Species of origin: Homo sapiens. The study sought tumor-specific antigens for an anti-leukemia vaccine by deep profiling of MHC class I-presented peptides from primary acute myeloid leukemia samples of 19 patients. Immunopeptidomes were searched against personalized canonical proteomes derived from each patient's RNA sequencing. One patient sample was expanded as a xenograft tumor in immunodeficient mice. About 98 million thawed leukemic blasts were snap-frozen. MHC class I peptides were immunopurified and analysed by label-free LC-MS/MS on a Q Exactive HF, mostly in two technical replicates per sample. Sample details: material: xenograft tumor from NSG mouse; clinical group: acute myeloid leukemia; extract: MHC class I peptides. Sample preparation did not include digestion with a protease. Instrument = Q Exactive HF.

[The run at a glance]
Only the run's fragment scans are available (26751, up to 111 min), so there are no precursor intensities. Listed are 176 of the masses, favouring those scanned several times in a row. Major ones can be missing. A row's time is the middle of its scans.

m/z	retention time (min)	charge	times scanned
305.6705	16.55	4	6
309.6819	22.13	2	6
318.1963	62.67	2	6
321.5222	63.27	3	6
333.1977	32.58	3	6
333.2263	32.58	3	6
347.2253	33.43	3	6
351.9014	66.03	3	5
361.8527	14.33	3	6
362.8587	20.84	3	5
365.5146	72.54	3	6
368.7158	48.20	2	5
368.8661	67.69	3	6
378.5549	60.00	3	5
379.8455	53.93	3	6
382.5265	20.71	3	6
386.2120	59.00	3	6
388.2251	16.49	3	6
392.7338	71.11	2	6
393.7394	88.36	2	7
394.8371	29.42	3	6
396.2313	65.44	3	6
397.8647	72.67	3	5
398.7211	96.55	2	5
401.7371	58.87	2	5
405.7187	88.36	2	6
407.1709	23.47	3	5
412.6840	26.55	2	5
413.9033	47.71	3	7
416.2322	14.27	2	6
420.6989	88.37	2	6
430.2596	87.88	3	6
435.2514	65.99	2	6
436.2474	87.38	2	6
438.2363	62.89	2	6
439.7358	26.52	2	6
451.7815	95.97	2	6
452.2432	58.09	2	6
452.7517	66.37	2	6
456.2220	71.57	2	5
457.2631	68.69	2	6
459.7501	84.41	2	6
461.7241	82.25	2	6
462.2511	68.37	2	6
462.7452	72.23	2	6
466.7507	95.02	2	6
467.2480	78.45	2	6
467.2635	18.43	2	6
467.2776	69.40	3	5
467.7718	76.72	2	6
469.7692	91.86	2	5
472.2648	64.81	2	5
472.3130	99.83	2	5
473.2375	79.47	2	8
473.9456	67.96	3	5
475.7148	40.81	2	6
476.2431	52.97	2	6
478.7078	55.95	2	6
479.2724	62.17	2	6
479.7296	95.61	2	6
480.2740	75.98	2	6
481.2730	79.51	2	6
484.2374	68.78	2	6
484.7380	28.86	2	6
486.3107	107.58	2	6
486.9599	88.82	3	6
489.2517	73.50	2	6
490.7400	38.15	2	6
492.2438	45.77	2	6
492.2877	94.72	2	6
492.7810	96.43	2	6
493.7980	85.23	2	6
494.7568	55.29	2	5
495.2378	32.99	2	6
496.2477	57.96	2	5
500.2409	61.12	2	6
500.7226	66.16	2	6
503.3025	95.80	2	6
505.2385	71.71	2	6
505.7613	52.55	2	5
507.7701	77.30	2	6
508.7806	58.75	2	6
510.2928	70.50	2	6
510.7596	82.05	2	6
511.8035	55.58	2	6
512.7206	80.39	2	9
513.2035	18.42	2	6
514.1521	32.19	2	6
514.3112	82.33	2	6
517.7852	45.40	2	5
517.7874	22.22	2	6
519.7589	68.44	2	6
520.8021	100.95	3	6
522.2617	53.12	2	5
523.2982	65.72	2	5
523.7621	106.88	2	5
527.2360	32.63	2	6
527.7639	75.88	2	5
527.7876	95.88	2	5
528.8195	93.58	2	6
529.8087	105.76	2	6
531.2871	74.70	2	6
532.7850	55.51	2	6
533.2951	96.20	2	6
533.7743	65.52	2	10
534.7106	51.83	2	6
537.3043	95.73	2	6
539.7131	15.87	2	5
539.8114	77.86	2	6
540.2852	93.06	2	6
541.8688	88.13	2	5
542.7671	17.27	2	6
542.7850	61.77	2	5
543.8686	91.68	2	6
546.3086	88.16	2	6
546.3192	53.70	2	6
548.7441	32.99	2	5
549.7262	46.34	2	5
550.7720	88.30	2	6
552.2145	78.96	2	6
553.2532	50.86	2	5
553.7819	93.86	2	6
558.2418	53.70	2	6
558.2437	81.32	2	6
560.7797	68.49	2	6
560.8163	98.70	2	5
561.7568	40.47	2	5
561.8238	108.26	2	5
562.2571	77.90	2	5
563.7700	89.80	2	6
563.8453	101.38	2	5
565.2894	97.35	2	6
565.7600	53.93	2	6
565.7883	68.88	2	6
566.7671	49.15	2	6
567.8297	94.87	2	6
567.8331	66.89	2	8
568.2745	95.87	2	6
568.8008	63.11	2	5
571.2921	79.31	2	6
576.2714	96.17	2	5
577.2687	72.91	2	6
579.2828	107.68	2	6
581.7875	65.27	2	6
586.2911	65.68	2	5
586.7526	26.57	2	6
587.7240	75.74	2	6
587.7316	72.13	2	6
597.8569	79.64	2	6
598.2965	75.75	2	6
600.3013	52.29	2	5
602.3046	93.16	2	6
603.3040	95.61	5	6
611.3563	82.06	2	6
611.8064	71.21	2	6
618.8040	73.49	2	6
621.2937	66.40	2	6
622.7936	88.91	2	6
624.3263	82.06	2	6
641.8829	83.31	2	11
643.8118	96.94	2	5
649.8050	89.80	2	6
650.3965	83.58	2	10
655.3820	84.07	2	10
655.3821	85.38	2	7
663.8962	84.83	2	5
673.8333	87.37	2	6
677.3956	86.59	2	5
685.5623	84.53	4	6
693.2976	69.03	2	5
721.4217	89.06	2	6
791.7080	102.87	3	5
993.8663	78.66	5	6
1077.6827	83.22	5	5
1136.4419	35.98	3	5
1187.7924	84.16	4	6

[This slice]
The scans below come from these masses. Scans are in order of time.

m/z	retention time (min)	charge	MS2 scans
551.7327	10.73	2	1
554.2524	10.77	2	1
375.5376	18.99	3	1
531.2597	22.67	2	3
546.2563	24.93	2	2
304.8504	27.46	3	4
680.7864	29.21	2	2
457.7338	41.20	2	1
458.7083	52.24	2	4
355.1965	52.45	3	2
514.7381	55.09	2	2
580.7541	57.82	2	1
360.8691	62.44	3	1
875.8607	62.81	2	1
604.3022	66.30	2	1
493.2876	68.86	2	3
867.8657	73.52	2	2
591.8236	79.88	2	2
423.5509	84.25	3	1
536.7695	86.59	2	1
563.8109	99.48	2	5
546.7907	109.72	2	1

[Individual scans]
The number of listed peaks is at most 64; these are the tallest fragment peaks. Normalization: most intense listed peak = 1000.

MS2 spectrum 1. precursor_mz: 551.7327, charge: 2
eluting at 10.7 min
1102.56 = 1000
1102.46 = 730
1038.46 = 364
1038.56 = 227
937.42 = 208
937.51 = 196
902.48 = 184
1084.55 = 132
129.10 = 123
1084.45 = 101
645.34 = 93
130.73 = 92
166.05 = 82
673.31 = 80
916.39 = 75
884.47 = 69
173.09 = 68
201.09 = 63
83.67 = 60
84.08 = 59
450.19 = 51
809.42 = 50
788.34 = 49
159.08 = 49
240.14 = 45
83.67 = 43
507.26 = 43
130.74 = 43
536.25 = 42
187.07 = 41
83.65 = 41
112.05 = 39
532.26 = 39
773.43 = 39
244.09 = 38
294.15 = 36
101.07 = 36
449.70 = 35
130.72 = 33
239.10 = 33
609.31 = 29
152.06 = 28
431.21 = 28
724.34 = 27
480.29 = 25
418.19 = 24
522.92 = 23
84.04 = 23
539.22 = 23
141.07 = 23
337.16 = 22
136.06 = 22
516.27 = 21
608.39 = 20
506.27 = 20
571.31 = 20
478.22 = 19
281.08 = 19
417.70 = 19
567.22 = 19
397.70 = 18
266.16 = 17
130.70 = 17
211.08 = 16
Ions assigned:
166.05 → y1 +M(+15.99)
281.08 → y2 +D
536.25 → y4 +RV
673.31 → y5 +H
337.16 → y5 2+
788.34 → y6 +D
916.39 → y7 +Q
187.07 → b2 +GE
567.22 → b5 +QDH
937.42 → b8 +RVD
609.31 → y5-CH4SO
724.34 → y6-CH4SO
449.70 → y7-H2O 2+
450.19 → y7-NH3 2+
159.08 → a2
539.22 → a5
1102.46 → precursor
84.04 → imm E-H2O
101.07 → imm Q
Putative peptide: GEQDHRVDM(+15.99) [probable]
Another precursor seems to contribute: AEEKLTHKM(+15.99) (2+), giving b2 201.09, y2 294.15, y3 431.21, y4 532.26, b5 571.31, y5 645.34, y6 773.43, b7 809.42, y7 902.48, b8 937.51

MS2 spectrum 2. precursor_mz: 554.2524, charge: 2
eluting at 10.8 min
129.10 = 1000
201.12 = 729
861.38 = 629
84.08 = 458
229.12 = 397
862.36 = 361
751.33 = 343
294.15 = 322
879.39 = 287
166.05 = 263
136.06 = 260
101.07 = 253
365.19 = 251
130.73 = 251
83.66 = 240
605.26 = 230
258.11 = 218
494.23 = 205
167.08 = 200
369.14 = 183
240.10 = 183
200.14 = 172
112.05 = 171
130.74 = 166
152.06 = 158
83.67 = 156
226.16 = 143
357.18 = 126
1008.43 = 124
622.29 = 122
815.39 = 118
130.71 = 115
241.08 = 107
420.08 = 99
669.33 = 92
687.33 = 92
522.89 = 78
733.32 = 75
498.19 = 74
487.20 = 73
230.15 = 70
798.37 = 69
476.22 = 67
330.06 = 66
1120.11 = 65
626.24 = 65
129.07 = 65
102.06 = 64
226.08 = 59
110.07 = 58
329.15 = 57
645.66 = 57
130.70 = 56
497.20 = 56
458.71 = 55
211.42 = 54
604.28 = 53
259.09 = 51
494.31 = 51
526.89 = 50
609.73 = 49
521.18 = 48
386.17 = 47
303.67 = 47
Ions assigned:
166.05 → y1 +M(+15.99)
294.15 → y2 +K
365.19 → y3 +A
494.23 → y4 +E
622.29 → y5 +Q
751.33 → y6 +E
879.39 → y7 +Q
1008.43 → y8 +E
229.12 → b2 +VE
357.18 → b3 +Q
230.15 → y2-CH4SO
476.22 → y4-H2O
604.28 → y5-H2O
605.26 → y5-NH3
687.33 → y6-CH4SO
733.32 → y6-H2O
815.39 → y7-CH4SO
861.38 → y7-H2O
862.36 → y7-NH3
201.12 → a2
200.14 → AK internal
240.10 → EQ-H2O internal
258.11 → EQ internal
329.15 → QEA internal
386.17 → QEQ internal
84.08 → imm K-NH3
101.07 → imm Q
102.06 → imm E
Putative peptide: VEQEQEAKM(+15.99) [confident]

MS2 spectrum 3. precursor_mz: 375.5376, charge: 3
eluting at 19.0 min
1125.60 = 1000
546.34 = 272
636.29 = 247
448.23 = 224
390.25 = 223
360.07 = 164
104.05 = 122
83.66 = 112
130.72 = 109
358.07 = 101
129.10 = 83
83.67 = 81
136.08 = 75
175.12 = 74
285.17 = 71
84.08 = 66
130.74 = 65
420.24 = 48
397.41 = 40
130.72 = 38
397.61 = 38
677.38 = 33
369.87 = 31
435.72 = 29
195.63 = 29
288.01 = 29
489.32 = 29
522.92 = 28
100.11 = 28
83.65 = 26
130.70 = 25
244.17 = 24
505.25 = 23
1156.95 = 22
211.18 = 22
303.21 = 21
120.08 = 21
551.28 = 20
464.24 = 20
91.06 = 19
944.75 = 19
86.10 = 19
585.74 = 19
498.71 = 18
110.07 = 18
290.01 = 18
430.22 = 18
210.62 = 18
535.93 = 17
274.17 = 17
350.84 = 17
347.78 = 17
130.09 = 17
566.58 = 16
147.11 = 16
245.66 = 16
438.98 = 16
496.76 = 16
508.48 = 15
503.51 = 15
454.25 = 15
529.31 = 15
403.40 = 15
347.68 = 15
Ions assigned:
175.12 → y1 +R
303.21 → y2 +K
390.25 → y3 +S
195.63 → y3 2+
489.32 → y4 +V
546.34 → y5 +G
677.38 → y6 +M
285.17 → b2 +RQ
448.23 → b3 +Y
636.29 → b5 +MG
529.31 → y5-NH3
430.22 → b3-H2O
420.24 → a3
369.87 → precursor-NH3 3+
84.08 → imm K-NH3
104.05 → imm M
136.08 → imm Y
Putative peptide: RQYMGVSKR [confident]

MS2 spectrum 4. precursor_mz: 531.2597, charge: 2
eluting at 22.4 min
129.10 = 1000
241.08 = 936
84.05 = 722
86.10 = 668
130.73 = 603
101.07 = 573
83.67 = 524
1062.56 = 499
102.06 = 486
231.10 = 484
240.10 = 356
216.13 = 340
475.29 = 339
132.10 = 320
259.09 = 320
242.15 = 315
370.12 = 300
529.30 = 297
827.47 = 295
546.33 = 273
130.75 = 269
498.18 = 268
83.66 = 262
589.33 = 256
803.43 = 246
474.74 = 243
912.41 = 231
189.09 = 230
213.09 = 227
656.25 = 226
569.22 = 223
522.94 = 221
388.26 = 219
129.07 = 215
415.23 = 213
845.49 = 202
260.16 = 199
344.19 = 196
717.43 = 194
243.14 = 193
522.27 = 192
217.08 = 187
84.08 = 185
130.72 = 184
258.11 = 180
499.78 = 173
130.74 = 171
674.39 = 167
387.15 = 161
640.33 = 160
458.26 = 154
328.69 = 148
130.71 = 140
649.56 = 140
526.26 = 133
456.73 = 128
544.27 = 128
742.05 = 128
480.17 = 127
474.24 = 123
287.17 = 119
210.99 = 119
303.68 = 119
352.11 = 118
Ions assigned:
132.10 → y1 +I
260.16 → y2 +Q
388.26 → y3 +K
475.29 → y4 +S
546.33 → y5 +A
674.39 → y6 +Q
803.43 → y7 +E
259.09 → b2 +EE
242.15 → y2-H2O
243.14 → y2-NH3
458.26 → y4-NH3
529.30 → y5-NH3
328.69 → y6-H2O 2+
241.08 → b2-H2O
370.12 → b3-H2O
498.18 → b4-H2O
569.22 → b5-H2O
656.25 → b6-H2O
912.41 → b8-H2O
102.06 → a1
231.10 → a2
287.17 → ASK internal
344.19 → SKQ internal
387.15 → EEQ internal
415.23 → QASK internal
84.05 → imm E-H2O
84.08 → imm K-NH3
86.10 → imm L/I
101.07 → imm Q
Putative peptide: EEEQASKQI [confident]

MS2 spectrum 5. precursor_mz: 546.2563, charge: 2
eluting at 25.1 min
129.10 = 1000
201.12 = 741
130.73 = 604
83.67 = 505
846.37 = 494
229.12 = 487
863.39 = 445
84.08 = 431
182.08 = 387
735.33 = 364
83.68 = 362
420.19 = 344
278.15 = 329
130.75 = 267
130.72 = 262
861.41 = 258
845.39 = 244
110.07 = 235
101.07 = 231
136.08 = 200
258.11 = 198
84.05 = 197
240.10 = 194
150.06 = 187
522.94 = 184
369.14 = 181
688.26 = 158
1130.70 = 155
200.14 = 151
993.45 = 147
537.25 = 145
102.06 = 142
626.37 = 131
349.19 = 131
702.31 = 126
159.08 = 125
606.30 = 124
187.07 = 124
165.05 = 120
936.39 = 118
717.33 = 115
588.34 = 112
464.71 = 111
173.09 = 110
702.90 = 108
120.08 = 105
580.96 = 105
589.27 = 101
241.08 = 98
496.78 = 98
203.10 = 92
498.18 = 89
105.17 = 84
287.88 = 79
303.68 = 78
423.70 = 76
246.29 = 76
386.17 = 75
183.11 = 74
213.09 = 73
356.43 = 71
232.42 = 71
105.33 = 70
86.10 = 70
Relative to scan 2, the neutral mass is about 15.99 Da lighter. Shared peaks include scan 2's b2. Shifted by that mass: that scan's y1 to 150.06, y2 to 278.15, y3 to 349.19, y5 to 606.30, y6 to 735.33.
Ions assigned:
150.06 → y1 +M
278.15 → y2 +K
349.19 → y3 +A
606.30 → y5 +QE
735.33 → y6 +E
863.39 → y7 +Q
229.12 → b2 +VE
589.27 → y5-NH3
717.33 → y6-H2O
845.39 → y7-H2O
846.37 → y7-NH3
201.12 → a2
537.25 → precursor-H2O 2+
386.17 → QEQ internal
84.05 → imm E-H2O
84.08 → imm K-NH3
101.07 → imm Q
102.06 → imm E
Putative peptide: VEQEQEAKM [confident]

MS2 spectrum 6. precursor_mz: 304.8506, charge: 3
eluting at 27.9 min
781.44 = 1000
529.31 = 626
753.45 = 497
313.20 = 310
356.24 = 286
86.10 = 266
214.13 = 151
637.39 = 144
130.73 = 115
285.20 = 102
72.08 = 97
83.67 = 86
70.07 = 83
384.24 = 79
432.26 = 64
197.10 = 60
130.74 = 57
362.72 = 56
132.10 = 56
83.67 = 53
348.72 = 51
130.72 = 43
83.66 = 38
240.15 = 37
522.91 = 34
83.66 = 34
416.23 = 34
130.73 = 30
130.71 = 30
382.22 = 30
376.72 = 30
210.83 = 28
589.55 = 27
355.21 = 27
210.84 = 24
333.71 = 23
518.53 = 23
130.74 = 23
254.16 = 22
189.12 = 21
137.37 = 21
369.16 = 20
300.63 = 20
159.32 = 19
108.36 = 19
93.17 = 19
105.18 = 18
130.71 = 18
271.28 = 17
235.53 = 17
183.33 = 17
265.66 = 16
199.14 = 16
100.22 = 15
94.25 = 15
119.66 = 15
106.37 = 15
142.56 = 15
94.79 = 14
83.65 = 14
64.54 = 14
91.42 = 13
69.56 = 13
Ions assigned:
132.10 → y1 +L
189.12 → y2 +G
432.26 → y4 +RS
529.31 → y5 +P
214.13 → b2 +GR
313.20 → b3 +V
384.24 → b4 +A
637.39 → b6 +PR
362.72 → b7 2+ +S
781.44 → b8 +G
197.10 → b2-NH3
382.22 → b8-H2O 2+
285.20 → a3
356.24 → a4
753.45 → a8
254.16 → PR internal
70.07 → imm P
72.08 → imm V
86.10 → imm L/I
Putative peptide: GRVAPRSGL [confident]

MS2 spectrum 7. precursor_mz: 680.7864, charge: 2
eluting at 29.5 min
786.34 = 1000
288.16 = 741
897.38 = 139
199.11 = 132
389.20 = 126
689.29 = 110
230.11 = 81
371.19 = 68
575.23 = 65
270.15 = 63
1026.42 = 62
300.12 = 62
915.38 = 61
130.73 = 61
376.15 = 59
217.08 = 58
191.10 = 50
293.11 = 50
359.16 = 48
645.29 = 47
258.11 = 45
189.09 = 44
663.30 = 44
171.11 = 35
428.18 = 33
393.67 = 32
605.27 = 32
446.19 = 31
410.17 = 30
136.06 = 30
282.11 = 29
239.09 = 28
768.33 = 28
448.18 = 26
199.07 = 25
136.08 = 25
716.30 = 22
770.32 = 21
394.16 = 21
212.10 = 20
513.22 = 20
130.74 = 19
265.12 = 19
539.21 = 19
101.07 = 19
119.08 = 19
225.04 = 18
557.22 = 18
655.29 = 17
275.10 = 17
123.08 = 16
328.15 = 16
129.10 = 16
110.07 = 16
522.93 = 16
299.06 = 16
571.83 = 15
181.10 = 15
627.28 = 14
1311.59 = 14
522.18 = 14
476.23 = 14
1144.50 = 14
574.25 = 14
Ions assigned:
448.18 → y3 +HEY
689.29 → y6 +PGS
786.34 → y7 +P
393.67 → y7 2+
915.38 → y8 +E
1144.50 → y10 +TQ
217.08 → b2 +DT
446.19 → b4 +TQ
575.23 → b5 +E
293.11 → y2-H2O
768.33 → y7-H2O
897.38 → y8-H2O
1026.42 → y9-NH3
513.22 → y9-H2O 2+
199.07 → b2-H2O
300.12 → b3-H2O
428.18 → b4-H2O
557.22 → b5-H2O
189.09 → a2
212.10 → TQ-H2O internal
230.11 → TQ internal
258.11 → QE internal
359.16 → TQE internal
476.23 → PPGSH internal
605.27 → PPGSHE internal
101.07 → imm Q
110.07 → imm H
136.08 → imm Y
Putative peptide: DTTQEPPGSHEY [probable]

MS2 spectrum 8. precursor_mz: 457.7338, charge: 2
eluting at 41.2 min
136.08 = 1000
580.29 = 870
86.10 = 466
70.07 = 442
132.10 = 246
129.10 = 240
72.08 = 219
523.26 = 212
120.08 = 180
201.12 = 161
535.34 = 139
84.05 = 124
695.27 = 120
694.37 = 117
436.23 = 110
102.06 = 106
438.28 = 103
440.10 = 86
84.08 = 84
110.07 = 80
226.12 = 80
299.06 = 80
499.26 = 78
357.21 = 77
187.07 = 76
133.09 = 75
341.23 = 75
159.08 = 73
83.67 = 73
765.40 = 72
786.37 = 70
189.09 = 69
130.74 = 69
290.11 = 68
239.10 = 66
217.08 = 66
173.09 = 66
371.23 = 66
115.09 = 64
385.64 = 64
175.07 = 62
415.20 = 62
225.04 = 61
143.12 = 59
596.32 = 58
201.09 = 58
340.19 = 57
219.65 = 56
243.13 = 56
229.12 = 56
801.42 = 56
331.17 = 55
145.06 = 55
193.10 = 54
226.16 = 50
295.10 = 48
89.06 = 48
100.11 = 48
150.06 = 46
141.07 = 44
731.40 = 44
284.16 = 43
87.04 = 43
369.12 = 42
Ions assigned: none made
Putative peptide: unknown

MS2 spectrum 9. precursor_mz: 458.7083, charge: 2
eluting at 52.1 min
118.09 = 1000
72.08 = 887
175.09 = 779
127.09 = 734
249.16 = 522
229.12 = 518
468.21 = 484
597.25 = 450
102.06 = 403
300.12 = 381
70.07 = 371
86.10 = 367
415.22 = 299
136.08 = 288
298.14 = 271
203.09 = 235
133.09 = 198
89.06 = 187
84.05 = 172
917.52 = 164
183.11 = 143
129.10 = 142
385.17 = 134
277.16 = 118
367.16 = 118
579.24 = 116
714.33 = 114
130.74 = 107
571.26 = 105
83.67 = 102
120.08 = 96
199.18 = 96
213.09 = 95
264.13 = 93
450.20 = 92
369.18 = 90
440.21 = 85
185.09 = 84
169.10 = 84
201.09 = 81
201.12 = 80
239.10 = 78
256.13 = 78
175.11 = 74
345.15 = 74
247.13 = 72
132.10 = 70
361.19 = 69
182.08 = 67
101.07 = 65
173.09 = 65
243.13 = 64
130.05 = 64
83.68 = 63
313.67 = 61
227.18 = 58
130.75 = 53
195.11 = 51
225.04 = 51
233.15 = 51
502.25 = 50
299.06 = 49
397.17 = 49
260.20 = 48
Ions assigned:
118.09 → y1 +V
247.13 → y2 +E
415.22 → y4 +PA
502.25 → y5 +S
714.33 → y7 +PD
203.09 → b2 +AM
229.12 → y2-H2O
175.09 → a2
450.20 → precursor-NH3 2+
256.13 → SPA internal
298.14 → PAE internal
300.12 → PDS internal
385.17 → SPAE internal
397.17 → PDSP internal
468.21 → PDSPA internal
597.25 → PDSPAE internal
70.07 → imm P
72.08 → imm V
84.05 → imm E-H2O
102.06 → imm E
Putative peptide: AMPDSPAEV [confident]

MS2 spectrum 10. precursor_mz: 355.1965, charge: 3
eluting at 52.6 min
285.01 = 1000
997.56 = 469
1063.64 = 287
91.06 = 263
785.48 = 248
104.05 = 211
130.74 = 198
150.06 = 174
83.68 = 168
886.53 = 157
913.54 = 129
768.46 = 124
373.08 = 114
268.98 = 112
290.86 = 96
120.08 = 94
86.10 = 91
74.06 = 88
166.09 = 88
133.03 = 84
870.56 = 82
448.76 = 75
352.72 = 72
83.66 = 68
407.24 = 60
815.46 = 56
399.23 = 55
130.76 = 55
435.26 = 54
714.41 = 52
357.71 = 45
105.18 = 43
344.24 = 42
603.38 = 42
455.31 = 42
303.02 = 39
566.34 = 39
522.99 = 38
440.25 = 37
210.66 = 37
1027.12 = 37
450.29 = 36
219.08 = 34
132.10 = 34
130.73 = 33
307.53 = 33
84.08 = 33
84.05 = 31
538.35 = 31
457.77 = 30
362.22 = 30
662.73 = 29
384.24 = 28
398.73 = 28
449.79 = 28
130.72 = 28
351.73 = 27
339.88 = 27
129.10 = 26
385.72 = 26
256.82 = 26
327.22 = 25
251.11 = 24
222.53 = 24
Ions assigned:
150.06 → y1 +M
251.11 → y2 +T
327.22 → b3 +ARV
455.31 → b4 +K
714.41 → b6 +MQ
357.71 → b6 2+
407.24 → b7 2+ +V
457.77 → b8 2+ +T
398.73 → b7-NH3 2+
448.76 → b8-H2O 2+
74.06 → imm T
84.05 → imm Q-NH3
84.08 → imm K-NH3
104.05 → imm M
Putative peptide: ARVKMQVTM [probable]

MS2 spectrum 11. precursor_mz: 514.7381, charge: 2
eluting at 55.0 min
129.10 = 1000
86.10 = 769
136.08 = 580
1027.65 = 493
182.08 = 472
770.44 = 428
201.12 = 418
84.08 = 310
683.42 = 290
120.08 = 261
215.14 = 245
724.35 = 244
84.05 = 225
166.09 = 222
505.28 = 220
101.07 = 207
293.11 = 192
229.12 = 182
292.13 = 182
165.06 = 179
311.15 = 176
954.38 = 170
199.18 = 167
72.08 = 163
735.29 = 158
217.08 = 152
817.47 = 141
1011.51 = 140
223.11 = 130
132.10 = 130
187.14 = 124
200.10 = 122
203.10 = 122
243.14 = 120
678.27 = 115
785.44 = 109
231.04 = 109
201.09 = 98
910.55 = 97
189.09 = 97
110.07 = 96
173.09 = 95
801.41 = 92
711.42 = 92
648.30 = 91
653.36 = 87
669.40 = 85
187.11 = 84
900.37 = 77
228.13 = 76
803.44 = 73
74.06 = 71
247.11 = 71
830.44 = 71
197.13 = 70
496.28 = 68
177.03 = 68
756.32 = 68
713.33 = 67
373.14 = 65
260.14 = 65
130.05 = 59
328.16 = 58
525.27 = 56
Ions assigned:
182.08 → y1 +Y
229.12 → b2 +DL
648.30 → b6
292.13 → y2-H2O
293.11 → y2-NH3
201.12 → a2
200.10 → GAA internal
328.16 → QGAA internal
84.05 → imm Q-NH3
86.10 → imm L/I
101.07 → imm Q
136.08 → imm Y
Putative peptide: DLYQGAAQY [probable]

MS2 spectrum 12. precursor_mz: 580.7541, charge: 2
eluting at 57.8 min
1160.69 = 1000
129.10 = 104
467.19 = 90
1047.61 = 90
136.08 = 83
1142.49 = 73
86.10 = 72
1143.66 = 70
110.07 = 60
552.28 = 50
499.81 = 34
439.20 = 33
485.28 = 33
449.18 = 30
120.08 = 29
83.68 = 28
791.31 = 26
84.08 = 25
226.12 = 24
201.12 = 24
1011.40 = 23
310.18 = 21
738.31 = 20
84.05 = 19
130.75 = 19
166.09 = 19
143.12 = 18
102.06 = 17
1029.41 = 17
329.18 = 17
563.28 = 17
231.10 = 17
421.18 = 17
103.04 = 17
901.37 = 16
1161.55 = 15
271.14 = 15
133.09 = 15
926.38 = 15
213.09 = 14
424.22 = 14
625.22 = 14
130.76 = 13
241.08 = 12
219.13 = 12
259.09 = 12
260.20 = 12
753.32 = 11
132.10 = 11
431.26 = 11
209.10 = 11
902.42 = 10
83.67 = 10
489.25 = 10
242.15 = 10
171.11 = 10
Ions assigned:
132.10 → y1 +L
489.25 → y4 +HYG
902.42 → y7 +EFH
259.09 → b2 +EE
1029.41 → b8
171.11 → y2-H2O
241.08 → b2-H2O
791.31 → b6-H2O
1011.40 → b8-H2O
102.06 → a1
231.10 → a2
84.05 → imm E-H2O
86.10 → imm L/I
110.07 → imm H
120.08 → imm F
136.08 → imm Y
Putative peptide: EEEFHHYGL [probable]

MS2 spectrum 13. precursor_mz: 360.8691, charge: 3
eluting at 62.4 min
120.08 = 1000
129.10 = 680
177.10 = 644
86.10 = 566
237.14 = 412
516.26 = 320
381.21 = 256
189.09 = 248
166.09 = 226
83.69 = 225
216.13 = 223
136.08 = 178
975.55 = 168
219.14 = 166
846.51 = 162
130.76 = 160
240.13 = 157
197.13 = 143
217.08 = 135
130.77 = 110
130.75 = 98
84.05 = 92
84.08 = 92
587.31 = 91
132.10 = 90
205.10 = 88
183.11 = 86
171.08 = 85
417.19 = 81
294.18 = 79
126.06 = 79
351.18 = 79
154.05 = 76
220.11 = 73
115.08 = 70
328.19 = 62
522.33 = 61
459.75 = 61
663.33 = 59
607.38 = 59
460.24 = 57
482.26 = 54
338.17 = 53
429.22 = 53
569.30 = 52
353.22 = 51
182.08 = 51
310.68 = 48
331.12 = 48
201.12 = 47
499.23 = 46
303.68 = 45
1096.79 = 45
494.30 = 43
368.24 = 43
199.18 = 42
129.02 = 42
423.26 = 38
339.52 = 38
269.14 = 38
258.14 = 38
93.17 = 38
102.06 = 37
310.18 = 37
Ions assigned:
166.09 → y1 +F
294.18 → y2 +K
381.21 → y3 +S
494.30 → y4 +I
607.38 → y5 +L
368.24 → y6 2+ +K
217.08 → b2 +SE
587.31 → b5 +EKL
846.51 → y7-H2O
975.55 → y8-H2O
569.30 → b5-H2O
189.09 → a2
84.05 → imm E-H2O
84.08 → imm K-NH3
86.10 → imm L/I
102.06 → imm E
120.08 → imm F
Putative peptide: SEEKLISKF [confident]

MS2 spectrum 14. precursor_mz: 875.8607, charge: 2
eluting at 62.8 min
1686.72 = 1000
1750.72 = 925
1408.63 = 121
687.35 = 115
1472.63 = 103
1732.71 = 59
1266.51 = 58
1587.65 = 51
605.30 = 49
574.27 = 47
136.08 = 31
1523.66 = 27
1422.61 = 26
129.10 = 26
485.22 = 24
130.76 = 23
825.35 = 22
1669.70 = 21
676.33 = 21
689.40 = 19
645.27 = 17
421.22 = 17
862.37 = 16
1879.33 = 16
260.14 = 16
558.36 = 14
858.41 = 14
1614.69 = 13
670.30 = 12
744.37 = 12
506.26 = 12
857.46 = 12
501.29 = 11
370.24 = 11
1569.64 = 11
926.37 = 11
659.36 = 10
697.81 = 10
Ions assigned:
485.22 → y3 +RM(+15.99)Y
926.37 → y6 +YYD
1472.63 → y10
1587.65 → y11 +D
825.35 → b6
1266.51 → b9 +YYD
1422.61 → b10 +R
1569.64 → b11 +M(+15.99)
421.22 → y3-CH4SO
862.37 → y6-CH4SO
1408.63 → y10-CH4SO
1523.66 → y11-CH4SO
1750.72 → precursor
136.08 → imm Y
Putative peptide: YDFQRDYYDRM(+15.99)Y [probable]

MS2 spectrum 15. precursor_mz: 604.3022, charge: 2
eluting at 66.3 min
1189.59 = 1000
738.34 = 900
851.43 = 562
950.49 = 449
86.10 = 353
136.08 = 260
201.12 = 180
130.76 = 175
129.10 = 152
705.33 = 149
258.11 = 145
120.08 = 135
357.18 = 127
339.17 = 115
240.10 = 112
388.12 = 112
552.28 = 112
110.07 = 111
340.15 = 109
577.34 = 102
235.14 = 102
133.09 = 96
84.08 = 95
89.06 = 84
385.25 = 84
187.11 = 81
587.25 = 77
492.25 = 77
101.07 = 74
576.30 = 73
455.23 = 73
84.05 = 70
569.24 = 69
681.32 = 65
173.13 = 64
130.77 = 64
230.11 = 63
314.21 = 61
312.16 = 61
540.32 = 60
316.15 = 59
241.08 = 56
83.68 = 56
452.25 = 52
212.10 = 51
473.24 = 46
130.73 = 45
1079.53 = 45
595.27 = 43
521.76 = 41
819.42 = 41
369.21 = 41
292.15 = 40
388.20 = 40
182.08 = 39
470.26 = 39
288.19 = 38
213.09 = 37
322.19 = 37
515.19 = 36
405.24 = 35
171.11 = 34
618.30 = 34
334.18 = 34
Ions assigned:
322.19 → y2 +RF
552.28 → y4 +TE
681.32 → y5 +E
738.34 → y6 +G
851.43 → y7 +L
950.49 → y8 +V
1079.53 → y9 +E
258.11 → b2 +QE
357.18 → b3 +V
470.26 → b4 +L
521.76 → b9 2+
240.10 → b2-H2O
241.08 → b2-NH3
339.17 → b3-H2O
340.15 → b3-NH3
452.25 → b4-H2O
101.07 → a1
230.11 → a2
171.11 → LG internal
84.05 → imm E-H2O
86.10 → imm L/I
120.08 → imm F
Putative peptide: QEVLGETERF [confident]

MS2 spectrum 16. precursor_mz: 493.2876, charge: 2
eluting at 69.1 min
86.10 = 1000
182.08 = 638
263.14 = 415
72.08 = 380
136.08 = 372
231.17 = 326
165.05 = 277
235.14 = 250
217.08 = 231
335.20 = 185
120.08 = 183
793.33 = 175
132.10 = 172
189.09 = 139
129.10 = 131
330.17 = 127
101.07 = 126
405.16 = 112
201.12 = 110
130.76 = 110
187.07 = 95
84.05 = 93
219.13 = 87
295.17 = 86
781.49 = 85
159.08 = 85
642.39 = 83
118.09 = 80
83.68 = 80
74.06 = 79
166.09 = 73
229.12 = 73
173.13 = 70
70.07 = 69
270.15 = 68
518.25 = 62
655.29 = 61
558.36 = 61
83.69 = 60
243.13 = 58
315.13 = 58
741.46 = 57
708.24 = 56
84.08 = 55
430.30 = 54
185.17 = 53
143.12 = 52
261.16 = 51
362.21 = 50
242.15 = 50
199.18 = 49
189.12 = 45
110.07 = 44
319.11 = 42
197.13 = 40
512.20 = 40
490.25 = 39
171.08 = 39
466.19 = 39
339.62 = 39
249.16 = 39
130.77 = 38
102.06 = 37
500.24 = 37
Ions assigned:
132.10 → y1 +L
189.12 → y2 +G
430.30 → y4 +KL
558.36 → y5 +Q
187.07 → b2 +GE
315.13 → b3 +Q
159.08 → a2
84.05 → imm E-H2O
84.08 → imm K-NH3
86.10 → imm L/I
101.07 → imm Q
102.06 → imm E
Putative peptide: GEQIQKLGL [confident]

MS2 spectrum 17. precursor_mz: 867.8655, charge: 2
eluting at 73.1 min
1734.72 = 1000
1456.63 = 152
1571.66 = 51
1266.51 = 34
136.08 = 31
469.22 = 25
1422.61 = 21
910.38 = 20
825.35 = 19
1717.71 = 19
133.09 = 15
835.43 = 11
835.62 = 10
Compared with scan 14, the neutral mass is about 15.99 Da lighter. Recurring here: scan 14's b6, b9 and b10. Shifted by that mass: that scan's y3 to 469.22, y6 to 910.38, y10 to 1456.63, y11 to 1571.66.
Ions assigned:
469.22 → y3 +RMY
910.38 → y6 +YYD
1456.63 → y10
1571.66 → y11 +D
825.35 → b6
1266.51 → b9 +YYD
1422.61 → b10 +R
1734.72 → precursor
136.08 → imm Y
Putative peptide: YDFQRDYYDRMY [probable]

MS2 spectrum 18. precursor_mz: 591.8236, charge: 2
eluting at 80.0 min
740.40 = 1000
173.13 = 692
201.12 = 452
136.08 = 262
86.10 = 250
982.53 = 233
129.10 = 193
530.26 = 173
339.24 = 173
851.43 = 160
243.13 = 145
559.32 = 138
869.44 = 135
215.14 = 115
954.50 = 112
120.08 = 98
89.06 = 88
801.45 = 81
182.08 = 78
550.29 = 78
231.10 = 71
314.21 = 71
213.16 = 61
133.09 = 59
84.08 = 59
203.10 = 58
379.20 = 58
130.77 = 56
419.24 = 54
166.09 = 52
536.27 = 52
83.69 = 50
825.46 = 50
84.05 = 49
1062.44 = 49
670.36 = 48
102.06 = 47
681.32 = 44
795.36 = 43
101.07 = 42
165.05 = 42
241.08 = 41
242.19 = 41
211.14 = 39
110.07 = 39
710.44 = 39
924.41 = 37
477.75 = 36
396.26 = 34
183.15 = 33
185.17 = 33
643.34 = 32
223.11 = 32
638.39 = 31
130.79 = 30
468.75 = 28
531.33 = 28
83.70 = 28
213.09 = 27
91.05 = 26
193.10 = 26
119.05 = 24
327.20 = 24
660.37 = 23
Ions assigned:
182.08 → y1 +Y
530.26 → y4 +KGY
643.34 → y5 +L
740.40 → y6 +P
869.44 → y7 +E
982.53 → y8 +I
201.12 → b2 +TV
314.21 → b3 +I
851.43 → y7-H2O
173.13 → a2
183.15 → PL-CO internal
185.17 → VI-CO internal
211.14 → PL internal
213.16 → VI internal
215.14 → IE-CO internal
242.19 → LK internal
243.13 → IE internal
339.24 → PLK internal
396.26 → PLKG internal
559.32 → PLKGY internal
84.05 → imm E-H2O
84.08 → imm K-NH3
86.10 → imm L/I
102.06 → imm E
136.08 → imm Y
Putative peptide: TVIEPLKGYY [confident]

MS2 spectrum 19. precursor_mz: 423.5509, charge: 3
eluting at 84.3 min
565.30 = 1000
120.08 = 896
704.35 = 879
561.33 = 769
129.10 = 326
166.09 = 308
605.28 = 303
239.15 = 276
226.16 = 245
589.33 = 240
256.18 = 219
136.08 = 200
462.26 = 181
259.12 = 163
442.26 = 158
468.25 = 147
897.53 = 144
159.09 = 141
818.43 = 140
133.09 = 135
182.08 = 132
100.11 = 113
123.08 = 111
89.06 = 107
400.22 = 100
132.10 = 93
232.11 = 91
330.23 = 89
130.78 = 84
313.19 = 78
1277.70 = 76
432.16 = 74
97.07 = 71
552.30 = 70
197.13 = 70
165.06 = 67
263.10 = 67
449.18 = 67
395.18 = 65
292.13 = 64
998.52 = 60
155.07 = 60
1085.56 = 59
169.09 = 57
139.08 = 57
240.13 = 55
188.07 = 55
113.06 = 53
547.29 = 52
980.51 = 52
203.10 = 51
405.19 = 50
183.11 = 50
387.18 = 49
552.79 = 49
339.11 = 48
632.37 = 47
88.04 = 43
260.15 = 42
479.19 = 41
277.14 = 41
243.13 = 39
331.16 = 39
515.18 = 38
Ions assigned:
166.09 → y1 +F
468.25 → y4 +KSS
565.30 → y5 +P
256.18 → b2 +VR
442.26 → b3 +W
589.33 → b4 +F
704.35 → b5 +D
547.29 → y5-H2O
239.15 → b2-NH3
998.52 → b8-H2O
1085.56 → b9-H2O
561.33 → a4
226.16 → PK internal
263.10 → FD internal
313.19 → PKS internal
400.22 → PKSS internal
449.18 → WFD internal
605.28 → RWFD internal
88.04 → imm D
120.08 → imm F
159.09 → imm W
Putative peptide: VRWFDPKSSF [confident]

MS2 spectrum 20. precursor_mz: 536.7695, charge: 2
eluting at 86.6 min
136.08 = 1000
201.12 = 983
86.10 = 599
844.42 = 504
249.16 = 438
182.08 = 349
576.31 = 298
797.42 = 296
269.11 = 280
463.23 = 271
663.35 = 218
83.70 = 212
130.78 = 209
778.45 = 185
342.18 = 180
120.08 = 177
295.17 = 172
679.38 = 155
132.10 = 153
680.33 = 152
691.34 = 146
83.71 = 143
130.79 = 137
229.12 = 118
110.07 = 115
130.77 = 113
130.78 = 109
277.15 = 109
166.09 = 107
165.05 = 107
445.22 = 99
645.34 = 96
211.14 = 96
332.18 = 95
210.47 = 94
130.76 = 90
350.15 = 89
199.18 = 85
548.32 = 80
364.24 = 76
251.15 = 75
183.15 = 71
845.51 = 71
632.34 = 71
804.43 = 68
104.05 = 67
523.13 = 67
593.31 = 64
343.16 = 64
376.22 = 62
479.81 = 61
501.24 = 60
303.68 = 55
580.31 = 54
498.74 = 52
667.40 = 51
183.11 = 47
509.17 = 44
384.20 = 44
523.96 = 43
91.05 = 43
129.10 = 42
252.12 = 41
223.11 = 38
Ions assigned:
182.08 → y1 +Y
269.11 → y2 +S
632.34 → y5 +HLL
844.42 → y7 +PD
229.12 → b2 +DL
691.34 → b6
804.43 → b7 +L
201.12 → a2
663.35 → a6
183.15 → LP-CO internal
211.14 → LP internal
251.15 → HL internal
350.15 → PDH internal
364.24 → HLL internal
463.23 → LPDH internal
576.31 → PDHLL internal
86.10 → imm L/I
110.07 → imm H
136.08 → imm Y
Putative peptide: DLPDHLLSY [probable]

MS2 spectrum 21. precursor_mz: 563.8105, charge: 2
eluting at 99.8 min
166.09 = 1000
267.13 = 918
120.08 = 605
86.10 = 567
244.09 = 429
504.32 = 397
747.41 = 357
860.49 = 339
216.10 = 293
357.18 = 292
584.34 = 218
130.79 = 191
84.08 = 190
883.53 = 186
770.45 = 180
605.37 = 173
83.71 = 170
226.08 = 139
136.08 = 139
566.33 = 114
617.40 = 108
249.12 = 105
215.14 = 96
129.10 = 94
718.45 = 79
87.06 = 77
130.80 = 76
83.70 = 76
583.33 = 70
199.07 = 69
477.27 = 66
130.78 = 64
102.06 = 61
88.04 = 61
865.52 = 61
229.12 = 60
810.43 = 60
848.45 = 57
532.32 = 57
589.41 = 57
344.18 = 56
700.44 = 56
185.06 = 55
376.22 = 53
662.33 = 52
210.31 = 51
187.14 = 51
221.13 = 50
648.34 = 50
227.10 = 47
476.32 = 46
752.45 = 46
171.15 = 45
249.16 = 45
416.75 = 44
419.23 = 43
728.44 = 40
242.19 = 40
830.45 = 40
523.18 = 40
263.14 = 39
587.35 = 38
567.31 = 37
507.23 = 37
Ions assigned:
166.09 → y1 +F
267.13 → y2 +T
770.45 → y6
883.53 → y7 +I
244.09 → b2 +NE
357.18 → b3 +I
584.34 → b5 +KV
747.41 → b6 +Y
860.49 → b7 +I
249.12 → y2-H2O
865.52 → y7-H2O
226.08 → b2-H2O
566.33 → b5-H2O
567.31 → b5-NH3
87.06 → a1
216.10 → a2
187.14 → IT-CO internal
215.14 → IT internal
242.19 → IK internal
263.14 → VY internal
376.22 → VYI internal
477.27 → VYIT internal
504.32 → IKVY internal
84.08 → imm K-NH3
86.10 → imm L/I
102.06 → imm E
120.08 → imm F
136.08 → imm Y
Putative peptide: NEIKVYITF [confident]

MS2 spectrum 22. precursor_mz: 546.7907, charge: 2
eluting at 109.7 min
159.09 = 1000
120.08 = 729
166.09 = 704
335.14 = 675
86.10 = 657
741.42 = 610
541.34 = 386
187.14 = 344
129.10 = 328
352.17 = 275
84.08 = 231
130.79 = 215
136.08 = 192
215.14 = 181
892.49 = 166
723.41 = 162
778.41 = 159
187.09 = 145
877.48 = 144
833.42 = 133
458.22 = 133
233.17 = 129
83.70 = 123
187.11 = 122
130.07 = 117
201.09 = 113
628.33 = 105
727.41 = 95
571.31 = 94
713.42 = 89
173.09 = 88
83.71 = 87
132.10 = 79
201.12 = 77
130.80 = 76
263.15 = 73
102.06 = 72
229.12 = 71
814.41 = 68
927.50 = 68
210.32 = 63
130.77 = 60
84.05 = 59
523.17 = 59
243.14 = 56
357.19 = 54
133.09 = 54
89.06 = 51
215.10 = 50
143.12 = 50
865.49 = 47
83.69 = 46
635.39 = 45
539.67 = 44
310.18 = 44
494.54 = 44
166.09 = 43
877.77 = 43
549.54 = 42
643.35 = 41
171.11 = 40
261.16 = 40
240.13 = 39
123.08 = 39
Ions assigned:
166.09 → y1 +F
352.17 → y2 +W
892.49 → y7
201.09 → b2 +AE
458.22 → b4 +KE
571.31 → b5 +I
628.33 → b6 +G
741.42 → b7 +L
927.50 → b8 +W
723.41 → b7-H2O
173.09 → a2
713.42 → a7
143.12 → IG-CO internal
171.11 → IG internal
215.14 → EI-CO internal
243.14 → EI internal
357.19 → GLW internal
84.05 → imm E-H2O
84.08 → imm K-NH3
86.10 → imm L/I
102.06 → imm E
120.08 → imm F
159.09 → imm W
Putative peptide: AEKEIGLWF [confident]

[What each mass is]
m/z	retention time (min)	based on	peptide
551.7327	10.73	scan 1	GEQDHRVDM(+15.99)
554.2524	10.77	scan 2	VEQEQEAKM(+15.99)
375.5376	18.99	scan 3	RQYMGVSKR
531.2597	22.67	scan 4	EEEQASKQI
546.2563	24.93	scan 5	VEQEQEAKM
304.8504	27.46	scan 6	GRVAPRSGL
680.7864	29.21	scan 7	DTTQEPPGSHEY
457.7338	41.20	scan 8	unknown
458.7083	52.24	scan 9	AMPDSPAEV
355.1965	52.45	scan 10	ARVKMQVTM
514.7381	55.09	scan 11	DLYQGAAQY
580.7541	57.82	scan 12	EEEFHHYGL
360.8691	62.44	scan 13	SEEKLISKF
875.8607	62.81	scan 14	YDFQRDYYDRM(+15.99)Y
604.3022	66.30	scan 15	QEVLGETERF
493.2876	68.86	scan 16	GEQIQKLGL
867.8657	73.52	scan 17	YDFQRDYYDRMY
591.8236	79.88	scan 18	TVIEPLKGYY
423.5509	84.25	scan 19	VRWFDPKSSF
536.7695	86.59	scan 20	DLPDHLLSY
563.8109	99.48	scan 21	NEIKVYITF
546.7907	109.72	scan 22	AEKEIGLWF